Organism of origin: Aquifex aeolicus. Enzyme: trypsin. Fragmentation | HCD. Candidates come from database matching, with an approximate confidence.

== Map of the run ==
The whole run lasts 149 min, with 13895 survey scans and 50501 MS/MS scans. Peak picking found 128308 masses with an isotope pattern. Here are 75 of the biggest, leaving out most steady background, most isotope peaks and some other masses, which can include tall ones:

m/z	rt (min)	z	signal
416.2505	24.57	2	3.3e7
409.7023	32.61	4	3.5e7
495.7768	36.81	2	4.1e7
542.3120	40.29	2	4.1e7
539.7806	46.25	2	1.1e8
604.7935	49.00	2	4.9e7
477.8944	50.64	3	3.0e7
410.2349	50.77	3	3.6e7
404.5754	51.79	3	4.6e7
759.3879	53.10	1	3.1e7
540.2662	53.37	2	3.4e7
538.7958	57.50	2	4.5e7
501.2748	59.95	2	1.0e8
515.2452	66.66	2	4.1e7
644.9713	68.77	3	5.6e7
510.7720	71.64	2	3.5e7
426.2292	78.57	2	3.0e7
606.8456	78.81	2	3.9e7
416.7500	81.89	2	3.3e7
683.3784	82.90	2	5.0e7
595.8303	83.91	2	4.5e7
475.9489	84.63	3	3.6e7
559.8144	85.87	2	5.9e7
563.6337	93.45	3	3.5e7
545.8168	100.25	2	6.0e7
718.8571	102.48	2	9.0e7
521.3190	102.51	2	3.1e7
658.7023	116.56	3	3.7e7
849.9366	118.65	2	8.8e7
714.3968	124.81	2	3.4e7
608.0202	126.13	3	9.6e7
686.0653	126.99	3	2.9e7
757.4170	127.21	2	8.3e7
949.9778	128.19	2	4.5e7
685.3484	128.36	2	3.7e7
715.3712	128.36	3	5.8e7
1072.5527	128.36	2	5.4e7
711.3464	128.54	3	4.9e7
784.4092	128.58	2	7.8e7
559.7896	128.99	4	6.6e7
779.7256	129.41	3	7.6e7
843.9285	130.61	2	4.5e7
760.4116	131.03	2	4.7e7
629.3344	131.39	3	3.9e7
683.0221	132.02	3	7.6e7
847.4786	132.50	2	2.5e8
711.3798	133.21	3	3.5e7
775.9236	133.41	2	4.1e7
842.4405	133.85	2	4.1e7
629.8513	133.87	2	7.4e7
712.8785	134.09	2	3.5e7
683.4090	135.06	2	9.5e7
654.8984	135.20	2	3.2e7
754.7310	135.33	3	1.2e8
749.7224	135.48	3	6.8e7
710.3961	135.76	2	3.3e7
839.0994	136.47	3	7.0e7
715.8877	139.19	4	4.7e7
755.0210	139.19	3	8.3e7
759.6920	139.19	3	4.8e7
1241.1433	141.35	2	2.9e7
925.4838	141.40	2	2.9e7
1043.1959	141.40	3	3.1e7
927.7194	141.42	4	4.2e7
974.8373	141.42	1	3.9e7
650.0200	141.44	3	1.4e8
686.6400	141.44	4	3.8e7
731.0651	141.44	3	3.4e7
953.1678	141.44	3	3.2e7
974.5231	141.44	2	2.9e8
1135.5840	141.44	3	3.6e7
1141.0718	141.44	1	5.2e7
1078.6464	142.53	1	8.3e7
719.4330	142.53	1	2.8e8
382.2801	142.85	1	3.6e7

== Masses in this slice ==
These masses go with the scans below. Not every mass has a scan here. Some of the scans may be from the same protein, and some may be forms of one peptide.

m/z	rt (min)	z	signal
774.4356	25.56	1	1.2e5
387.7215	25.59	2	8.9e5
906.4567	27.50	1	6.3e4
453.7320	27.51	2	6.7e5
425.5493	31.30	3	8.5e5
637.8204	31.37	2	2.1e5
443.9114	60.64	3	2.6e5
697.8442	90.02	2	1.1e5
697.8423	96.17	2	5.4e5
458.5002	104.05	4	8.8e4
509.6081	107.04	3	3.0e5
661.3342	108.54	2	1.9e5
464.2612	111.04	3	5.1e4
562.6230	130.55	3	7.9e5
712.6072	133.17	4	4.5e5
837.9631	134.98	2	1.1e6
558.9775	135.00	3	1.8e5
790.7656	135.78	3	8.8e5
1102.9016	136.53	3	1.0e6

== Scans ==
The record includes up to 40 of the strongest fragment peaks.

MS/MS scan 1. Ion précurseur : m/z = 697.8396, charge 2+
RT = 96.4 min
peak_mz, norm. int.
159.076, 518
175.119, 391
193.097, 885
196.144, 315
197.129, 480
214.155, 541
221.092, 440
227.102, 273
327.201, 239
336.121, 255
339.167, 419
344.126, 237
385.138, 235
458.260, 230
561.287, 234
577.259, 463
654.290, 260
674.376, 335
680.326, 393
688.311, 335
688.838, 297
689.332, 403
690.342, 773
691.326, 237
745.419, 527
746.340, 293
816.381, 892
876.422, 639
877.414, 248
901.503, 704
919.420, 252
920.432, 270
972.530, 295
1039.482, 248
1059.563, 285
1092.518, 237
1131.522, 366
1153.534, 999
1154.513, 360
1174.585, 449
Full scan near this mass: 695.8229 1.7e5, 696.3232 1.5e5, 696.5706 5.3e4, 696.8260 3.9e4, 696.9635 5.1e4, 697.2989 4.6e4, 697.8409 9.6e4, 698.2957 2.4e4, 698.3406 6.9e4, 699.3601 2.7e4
Ranking:
1. QINYWLSEEGR (confidence 0.90)
Explained peaks:
y1: 175.12
a2: 214.16
b3-17: 339.17
y5: 577.26
b5-17: 688.31
parent-18^2: 688.84
parent-17^2: 689.33
y6: 690.34
y7: 876.42
y8: 1039.48
y9: 1153.53
Likely also present: GYDSAGVALIEDGK/2 at m/z 697.84, with b2 221.09, b3 336.12, y5 561.29, y6 674.38, y9 901.50, y10 972.53, y11 1059.56

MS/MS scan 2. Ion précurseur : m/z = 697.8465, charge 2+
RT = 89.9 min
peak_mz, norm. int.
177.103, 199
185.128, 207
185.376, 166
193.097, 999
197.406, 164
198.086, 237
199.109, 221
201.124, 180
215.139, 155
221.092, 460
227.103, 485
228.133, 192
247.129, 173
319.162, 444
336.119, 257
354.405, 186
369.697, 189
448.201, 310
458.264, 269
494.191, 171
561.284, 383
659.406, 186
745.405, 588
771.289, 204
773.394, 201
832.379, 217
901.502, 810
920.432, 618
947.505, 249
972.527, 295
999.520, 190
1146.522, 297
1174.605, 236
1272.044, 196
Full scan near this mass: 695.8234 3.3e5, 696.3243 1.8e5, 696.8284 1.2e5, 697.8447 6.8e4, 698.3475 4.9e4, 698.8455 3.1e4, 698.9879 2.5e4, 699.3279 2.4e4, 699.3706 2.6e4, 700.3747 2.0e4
Ranking:
1. GYDSAGVALIEDGK (confidence 0.99)
Explained peaks:
internal AL: 185.13
a2: 193.10
b2: 221.09
internal AGV: 228.13
y3: 319.16
b3: 336.12
y4: 448.20
b5: 494.19
y5: 561.28
y7: 745.41
y9: 901.50
y10: 972.53
y12: 1174.61

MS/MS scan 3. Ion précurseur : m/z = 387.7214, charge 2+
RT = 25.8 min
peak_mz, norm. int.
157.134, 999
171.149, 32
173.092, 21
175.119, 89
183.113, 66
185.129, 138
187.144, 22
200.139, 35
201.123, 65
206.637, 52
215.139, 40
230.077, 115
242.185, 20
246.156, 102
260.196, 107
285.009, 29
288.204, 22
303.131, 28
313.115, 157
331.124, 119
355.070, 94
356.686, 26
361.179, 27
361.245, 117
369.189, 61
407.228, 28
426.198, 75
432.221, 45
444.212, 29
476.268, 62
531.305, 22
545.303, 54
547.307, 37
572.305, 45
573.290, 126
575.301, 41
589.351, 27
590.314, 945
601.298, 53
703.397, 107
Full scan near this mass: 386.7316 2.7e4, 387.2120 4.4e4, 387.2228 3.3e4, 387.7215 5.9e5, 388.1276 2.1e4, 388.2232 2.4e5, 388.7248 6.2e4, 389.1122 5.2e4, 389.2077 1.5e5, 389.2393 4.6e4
Ranking:
1. AINDTLK (confidence 0.99)
Explained peaks:
a2: 157.13
b2: 185.13
internal TL-28: 187.14
internal TL: 215.14
internal ND: 230.08
y2-18: 242.19
y2: 260.20
internal NDT-18: 313.12
internal NDT: 331.12
y3: 361.25
internal INDT: 444.21
y4: 476.27
y5-18: 572.31
y5-17: 573.29
y5: 590.31
y6: 703.40

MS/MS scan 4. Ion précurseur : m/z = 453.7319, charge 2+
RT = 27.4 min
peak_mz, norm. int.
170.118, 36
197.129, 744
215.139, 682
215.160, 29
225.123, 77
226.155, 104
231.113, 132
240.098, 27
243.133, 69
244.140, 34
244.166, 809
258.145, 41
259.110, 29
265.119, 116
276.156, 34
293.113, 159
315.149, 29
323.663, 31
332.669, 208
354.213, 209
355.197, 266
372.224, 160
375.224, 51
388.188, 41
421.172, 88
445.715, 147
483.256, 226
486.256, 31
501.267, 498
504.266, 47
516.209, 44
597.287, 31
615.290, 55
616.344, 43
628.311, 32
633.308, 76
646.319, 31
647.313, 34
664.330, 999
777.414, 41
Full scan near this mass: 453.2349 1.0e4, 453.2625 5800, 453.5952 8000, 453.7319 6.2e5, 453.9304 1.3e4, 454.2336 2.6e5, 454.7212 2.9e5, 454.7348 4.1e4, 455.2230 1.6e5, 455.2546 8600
Ranking:
1. EIYEQPK (confidence 0.99)
Explained peaks:
a2: 215.14
b2-18: 225.12
y2-18: 226.16
b2: 243.13
y2: 244.17
internal YE-28: 265.12
internal YE: 293.11
y5-18^2: 323.66
y5^2: 332.67
y3-18: 354.21
y3-17: 355.20
y3: 372.22
b3-18: 388.19
internal YEQ: 421.17
y4-18: 483.26
y4: 501.27
y5-18: 646.32
y5: 664.33
y6: 777.41

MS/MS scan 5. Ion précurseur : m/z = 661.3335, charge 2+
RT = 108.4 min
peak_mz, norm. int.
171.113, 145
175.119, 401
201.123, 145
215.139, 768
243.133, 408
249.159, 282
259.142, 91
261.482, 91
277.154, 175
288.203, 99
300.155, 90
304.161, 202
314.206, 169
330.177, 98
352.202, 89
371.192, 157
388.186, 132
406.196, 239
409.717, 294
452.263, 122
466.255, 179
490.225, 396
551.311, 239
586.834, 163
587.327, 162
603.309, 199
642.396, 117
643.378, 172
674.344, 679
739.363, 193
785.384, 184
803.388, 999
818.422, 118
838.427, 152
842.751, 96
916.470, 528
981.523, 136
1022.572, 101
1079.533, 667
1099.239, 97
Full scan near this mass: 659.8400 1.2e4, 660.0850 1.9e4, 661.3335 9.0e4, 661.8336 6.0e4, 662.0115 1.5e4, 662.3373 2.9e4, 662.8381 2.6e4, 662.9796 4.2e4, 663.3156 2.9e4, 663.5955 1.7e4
Ranking:
1. EIYLEALGEER (confidence 0.99)
Explained peaks:
internal LG: 171.11
y1: 175.12
a2: 215.14
b2: 243.13
internal IY-28: 249.16
internal IY: 277.15
internal LGE: 300.16
y2: 304.16
internal EALG: 371.19
b3-18: 388.19
b3: 406.20
y4: 490.23
y5: 603.31
y6: 674.34
y7-18: 785.38
y7: 803.39
y8: 916.47
y9: 1079.53

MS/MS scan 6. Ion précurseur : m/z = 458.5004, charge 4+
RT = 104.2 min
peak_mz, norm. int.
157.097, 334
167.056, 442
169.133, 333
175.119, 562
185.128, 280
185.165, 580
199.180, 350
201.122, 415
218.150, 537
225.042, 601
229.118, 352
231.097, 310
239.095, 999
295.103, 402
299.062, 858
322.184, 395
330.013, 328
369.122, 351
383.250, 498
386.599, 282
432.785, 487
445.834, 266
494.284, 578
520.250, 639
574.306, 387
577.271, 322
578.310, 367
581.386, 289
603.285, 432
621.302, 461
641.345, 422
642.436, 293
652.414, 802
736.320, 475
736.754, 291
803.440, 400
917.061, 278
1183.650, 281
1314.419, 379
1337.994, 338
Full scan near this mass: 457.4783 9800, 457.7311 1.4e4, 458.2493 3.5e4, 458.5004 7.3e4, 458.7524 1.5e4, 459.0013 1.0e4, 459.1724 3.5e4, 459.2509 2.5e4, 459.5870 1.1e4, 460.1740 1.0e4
Ranking:
1. FRSETDTEVIAHLIAK selected as M+1 (confidence 0.99)
Explained peaks:
y2-17: 201.12
y2: 218.15
internal IAH: 322.18
y7^2: 383.25
y8^2: 432.79
b4: 520.25
y5: 581.39
b5-18: 603.29
b5: 621.30
y6: 652.41
b6: 736.32

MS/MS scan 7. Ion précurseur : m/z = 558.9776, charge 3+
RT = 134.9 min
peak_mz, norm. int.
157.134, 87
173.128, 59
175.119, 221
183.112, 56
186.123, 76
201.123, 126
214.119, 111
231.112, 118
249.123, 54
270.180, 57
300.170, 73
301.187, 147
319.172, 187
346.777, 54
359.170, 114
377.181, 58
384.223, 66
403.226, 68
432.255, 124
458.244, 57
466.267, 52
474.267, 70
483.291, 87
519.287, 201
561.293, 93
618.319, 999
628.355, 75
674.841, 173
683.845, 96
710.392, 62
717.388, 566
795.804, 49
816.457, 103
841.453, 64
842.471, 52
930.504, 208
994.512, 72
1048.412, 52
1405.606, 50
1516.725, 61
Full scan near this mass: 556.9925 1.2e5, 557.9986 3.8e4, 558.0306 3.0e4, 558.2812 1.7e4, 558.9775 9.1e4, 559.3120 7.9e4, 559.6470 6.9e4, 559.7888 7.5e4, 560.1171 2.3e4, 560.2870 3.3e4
Ranking:
1. GAFTVGLVNVVGSAIDR (confidence 0.99)
Explained peaks:
internal TV-28: 173.13
y1: 175.12
internal TV-18: 183.11
internal VN-28: 186.12
internal TV: 201.12
internal VN: 214.12
internal FT-18: 231.11
internal FT: 249.12
internal VGL: 270.18
b4-18: 359.17
b4: 377.18
internal GLVN: 384.22
y3: 403.23
b5-18: 458.24
y4: 474.27
y5: 561.29
y6: 618.32
y7: 717.39
y8: 816.46
b9-18: 841.45
y9: 930.50

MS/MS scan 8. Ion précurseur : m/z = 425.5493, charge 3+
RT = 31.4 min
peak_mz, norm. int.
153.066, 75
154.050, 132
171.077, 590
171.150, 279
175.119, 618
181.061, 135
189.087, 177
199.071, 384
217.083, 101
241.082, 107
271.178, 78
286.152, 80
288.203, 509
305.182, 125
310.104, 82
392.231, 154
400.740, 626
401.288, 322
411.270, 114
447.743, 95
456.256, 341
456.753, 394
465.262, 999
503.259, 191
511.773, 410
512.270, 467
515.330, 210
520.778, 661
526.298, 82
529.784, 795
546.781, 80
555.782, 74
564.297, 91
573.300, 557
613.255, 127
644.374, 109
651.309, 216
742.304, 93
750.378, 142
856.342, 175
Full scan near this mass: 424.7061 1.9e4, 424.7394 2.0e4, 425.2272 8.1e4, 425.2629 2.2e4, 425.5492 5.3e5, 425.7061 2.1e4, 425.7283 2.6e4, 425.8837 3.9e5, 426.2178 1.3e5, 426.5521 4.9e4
Ranking:
1. ESEERENLIR (confidence 0.99)
Explained peaks:
y1: 175.12
a2: 189.09
b2-18: 199.07
b2: 217.08
y2-17: 271.18
internal ER: 286.15
y2: 288.20
y6-17^2: 392.23
y6^2: 400.74
y3: 401.29
y7-18^2: 456.26
y7-17^2: 456.75
y7^2: 465.26
y4: 515.33
y8-18^2: 520.78
y8^2: 529.78
y9-18^2: 564.30
y9^2: 573.30
b5-18: 613.26
y5: 644.37
b6-18: 742.30
b7-18: 856.34

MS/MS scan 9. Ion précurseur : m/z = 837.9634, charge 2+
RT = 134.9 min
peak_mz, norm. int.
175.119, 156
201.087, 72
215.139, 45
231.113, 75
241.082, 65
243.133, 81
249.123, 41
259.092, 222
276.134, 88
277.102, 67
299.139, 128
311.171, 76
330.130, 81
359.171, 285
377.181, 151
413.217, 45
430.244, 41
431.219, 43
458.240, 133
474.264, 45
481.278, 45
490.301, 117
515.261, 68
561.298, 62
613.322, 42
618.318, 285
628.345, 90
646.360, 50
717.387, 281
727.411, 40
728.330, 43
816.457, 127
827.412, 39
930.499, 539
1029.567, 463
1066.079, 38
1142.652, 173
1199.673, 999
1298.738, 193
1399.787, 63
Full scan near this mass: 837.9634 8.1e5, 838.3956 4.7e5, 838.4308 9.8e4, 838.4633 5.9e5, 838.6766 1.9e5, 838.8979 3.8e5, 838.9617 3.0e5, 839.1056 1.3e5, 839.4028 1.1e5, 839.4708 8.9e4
Same neutral mass as scan 7, in a different charge state and at about the same time. The peaks in common include scan 7's b4, y1, y4, y5, y6, y7, y8 and y9.
Ranking:
1. GAFTVGLVNVVGSAIDR (confidence 0.99)
Explained peaks:
y1: 175.12
internal FT-18: 231.11
internal FT: 249.12
b3: 276.13
b4-18: 359.17
b4: 377.18
b5-18: 458.24
y4: 474.26
b6-18: 515.26
y5: 561.30
y6: 618.32
b7-18: 628.35
b7: 646.36
y7: 717.39
b8-18: 727.41
y8: 816.46
y9: 930.50
y10: 1029.57
y11: 1142.65
y12: 1199.67
y13: 1298.74
y14: 1399.79

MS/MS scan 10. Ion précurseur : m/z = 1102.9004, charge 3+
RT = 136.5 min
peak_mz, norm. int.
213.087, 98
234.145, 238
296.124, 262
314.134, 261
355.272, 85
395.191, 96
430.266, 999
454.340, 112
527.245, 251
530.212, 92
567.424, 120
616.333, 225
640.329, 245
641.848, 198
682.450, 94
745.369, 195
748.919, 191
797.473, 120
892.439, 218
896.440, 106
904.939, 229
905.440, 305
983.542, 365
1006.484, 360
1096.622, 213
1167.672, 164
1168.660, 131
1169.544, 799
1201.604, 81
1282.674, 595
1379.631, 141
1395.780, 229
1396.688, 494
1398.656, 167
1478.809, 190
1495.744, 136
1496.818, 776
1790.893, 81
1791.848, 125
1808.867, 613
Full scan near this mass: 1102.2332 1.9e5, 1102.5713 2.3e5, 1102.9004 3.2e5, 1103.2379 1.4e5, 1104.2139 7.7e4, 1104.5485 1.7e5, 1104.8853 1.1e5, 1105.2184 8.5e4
Ranking:
1. KIIVLDDGEIADLTPDTVNIYNFEGEPVSK selected as M+2 (confidence 0.99)
Explained peaks:
internal PD: 213.09
y2: 234.15
internal TPD-18: 296.12
internal TPD: 314.13
b3: 355.27
y4: 430.27
b4: 454.34
internal PDTVN: 527.25
b5: 567.42
y6: 616.33
internal PDTVNI: 640.33
b12^2: 641.85
b6: 682.45
y7: 745.37
b14^2: 748.92
b7: 797.47
y8: 892.44
y16-17^2: 896.44
y16^2: 904.94
y16^2 M+1: 905.44
b9: 983.54
y9: 1006.48
b10: 1096.62
b11: 1167.67
y10: 1169.54
b12: 1282.67
y12-17: 1379.63
b13: 1395.78
y12: 1396.69
b14-18: 1478.81
y13: 1495.74
b14: 1496.82
y16-17: 1791.85
y16: 1808.87

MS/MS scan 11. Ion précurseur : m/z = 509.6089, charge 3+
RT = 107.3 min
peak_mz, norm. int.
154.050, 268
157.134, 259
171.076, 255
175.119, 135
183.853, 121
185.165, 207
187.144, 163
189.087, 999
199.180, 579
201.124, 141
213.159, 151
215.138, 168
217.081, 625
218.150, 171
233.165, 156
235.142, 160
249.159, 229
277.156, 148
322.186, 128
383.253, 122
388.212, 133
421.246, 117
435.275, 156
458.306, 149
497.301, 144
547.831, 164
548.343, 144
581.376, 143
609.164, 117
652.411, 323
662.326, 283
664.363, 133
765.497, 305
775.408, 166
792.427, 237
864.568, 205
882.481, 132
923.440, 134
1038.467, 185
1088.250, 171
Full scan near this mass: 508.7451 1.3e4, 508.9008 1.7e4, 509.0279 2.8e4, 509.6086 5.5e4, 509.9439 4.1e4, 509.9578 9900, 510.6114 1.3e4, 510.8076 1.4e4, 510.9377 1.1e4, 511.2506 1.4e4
Ranking:
1. SETDTEVIAHLIAK (confidence 0.99)
Explained peaks:
a2: 189.09
y2-17: 201.12
b2: 217.08
y2: 218.15
internal IAH: 322.19
y7^2: 383.25
internal IAHL: 435.28
y9^2: 497.30
y10^2: 547.83
y5: 581.38
y6: 652.41
y7: 765.50
y8: 864.57

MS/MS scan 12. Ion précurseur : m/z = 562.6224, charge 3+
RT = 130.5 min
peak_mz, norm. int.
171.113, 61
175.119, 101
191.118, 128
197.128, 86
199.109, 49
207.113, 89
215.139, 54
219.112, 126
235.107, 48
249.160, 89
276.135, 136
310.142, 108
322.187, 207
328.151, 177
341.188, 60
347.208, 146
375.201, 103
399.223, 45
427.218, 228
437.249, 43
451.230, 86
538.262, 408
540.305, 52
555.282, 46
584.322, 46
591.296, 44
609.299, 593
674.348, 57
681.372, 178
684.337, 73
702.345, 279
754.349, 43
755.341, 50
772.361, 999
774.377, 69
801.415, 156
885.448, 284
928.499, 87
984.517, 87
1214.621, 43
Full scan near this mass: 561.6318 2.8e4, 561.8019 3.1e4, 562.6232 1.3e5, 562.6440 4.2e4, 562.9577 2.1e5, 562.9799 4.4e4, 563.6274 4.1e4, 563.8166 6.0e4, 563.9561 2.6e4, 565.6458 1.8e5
Ranking:
1. FAGVPTEVIYASEFR (confidence 0.99)
Explained peaks:
internal PT-28: 171.11
y1: 175.12
a2: 191.12
internal VP: 197.13
internal PT: 199.11
internal YA-28: 207.11
b2: 219.11
internal YA: 235.11
b3: 276.14
internal PTE-18: 310.14
y2: 322.19
internal PTE: 328.15
a4: 347.21
b4: 375.20
internal VPTE: 427.22
y3: 451.23
y4: 538.26
internal PTEVI: 540.31
y5-18: 591.30
y5: 609.30
a7: 674.35
b7-18: 684.34
b7: 702.35
y6-18: 754.35
y6-17: 755.34
y6: 772.36
b8: 801.42
y7: 885.45
y8: 984.52

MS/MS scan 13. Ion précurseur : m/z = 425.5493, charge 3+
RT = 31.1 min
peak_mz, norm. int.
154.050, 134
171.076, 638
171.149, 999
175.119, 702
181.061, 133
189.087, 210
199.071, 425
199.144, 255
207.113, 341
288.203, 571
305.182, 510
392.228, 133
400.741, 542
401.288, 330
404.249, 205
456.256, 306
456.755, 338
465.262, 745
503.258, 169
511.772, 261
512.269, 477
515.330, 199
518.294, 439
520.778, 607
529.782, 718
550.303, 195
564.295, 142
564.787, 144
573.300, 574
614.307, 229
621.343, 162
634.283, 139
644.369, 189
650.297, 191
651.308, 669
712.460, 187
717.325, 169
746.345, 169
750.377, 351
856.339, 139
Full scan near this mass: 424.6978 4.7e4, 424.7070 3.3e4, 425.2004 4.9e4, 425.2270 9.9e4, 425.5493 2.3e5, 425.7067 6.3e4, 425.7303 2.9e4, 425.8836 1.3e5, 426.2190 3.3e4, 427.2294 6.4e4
The same precursor as scan 8 and at about the same time. The peaks in common include scan 8's y2, y3, y4, y5, y6^2, y7^2, y8^2 and y9^2.
Ranking:
1. ESEERENLIR (confidence 0.99)
Explained peaks:
y1: 175.12
a2: 189.09
b2-18: 199.07
y2: 288.20
y6-17^2: 392.23
y6^2: 400.74
y3: 401.29
y7-18^2: 456.26
y7-18^2 M+1: 456.76
y7^2: 465.26
y4: 515.33
y8-18^2: 520.78
y8^2: 529.78
y9-18^2: 564.30
y9-17^2: 564.79
y9^2: 573.30
y5: 644.37
b7-18: 856.34

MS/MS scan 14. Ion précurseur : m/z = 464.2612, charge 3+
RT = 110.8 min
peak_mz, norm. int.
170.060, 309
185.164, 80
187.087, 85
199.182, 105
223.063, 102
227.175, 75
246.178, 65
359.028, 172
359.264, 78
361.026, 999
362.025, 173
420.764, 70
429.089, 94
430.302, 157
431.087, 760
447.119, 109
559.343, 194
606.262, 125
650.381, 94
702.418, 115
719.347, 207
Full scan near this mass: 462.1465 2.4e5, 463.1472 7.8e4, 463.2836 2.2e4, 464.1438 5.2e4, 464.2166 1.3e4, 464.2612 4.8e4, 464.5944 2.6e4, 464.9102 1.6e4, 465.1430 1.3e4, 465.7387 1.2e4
Ranking:
1. NYRGDLLEAVLK (confidence 0.90)
Explained peaks:
y3: 359.26
y4: 430.30
y5: 559.34
b5: 606.26
b6: 719.35

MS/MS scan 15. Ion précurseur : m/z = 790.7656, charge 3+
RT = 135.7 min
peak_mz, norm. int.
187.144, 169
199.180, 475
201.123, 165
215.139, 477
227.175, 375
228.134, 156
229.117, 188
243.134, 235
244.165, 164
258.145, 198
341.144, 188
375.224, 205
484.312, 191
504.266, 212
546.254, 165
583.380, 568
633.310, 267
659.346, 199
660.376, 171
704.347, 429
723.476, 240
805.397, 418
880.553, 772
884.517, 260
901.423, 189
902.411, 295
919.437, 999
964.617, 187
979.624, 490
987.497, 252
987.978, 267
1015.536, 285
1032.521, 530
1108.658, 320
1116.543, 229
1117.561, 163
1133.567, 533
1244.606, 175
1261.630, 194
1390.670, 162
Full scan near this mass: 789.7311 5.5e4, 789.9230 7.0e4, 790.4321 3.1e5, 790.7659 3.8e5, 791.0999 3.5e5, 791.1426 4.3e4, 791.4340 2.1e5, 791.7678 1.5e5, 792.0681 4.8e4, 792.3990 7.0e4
Ranking:
1. LLEKVPSLVEQTLNTAEEVEK selected as M+1 (confidence 0.99)
Explained peaks:
internal TL-28: 187.14
a2: 199.18
internal SL: 201.12
internal TL: 215.14
b2: 227.18
internal LN: 228.13
internal VE: 229.12
internal LE: 243.13
y2-18: 258.15
y3: 375.22
b4: 484.31
y4: 504.27
b5: 583.38
y5: 633.31
b12-18^2: 660.38
y6: 704.35
y7: 805.40
b8: 880.55
y8-18: 901.42
y8-17: 902.41
y8: 919.44
b9: 979.62
y9: 1032.52
b10: 1108.66
y10-17: 1116.54
y10: 1133.57
y11-17: 1244.61
y11: 1261.63
y12: 1390.67

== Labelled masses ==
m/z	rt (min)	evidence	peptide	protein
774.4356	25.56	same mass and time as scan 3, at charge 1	AINDTLK	glmS
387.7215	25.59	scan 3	AINDTLK	glmS
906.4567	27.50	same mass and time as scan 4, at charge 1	EIYEQPK	glmS
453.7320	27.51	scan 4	EIYEQPK	glmS
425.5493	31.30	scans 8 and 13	ESEERENLIR	glmS
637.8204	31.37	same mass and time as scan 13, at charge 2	ESEERENLIR	glmS
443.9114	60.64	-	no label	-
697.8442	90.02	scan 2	GYDSAGVALIEDGK	glmS
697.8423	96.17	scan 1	QINYWLSEEGR	-
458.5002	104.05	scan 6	FRSETDTEVIAHLIAK selected as M+1	glmS
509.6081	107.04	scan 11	SETDTEVIAHLIAK	glmS
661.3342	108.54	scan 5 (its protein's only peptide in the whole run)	EIYLEALGEER	Amidohydrolase 3 domain-containing protein (O67410) (rests on one peptide)
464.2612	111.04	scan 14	NYRGDLLEAVLK	glmS
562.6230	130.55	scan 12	FAGVPTEVIYASEFR	glmS
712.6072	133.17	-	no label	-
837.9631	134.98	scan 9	GAFTVGLVNVVGSAIDR	glmS
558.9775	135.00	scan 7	GAFTVGLVNVVGSAIDR	glmS
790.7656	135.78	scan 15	LLEKVPSLVEQTLNTAEEVEK selected as M+1	glmS
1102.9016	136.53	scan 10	KIIVLDDGEIADLTPDTVNIYNFEGEPVSK selected as M+2	glmS

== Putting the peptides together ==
- Scans 2, 3, 4, 6, 7, 8, 9, 10, 11, 12, 13, 14 and 15: 11 peptides of Glutamine--fructose-6-phosphate aminotransferase [isomerizing] (glmS, O66648). These scans cover residues 28-41, 120-147, 202-231, 255-268, 309-323, 358-374 and 410-440 of its 592 residues.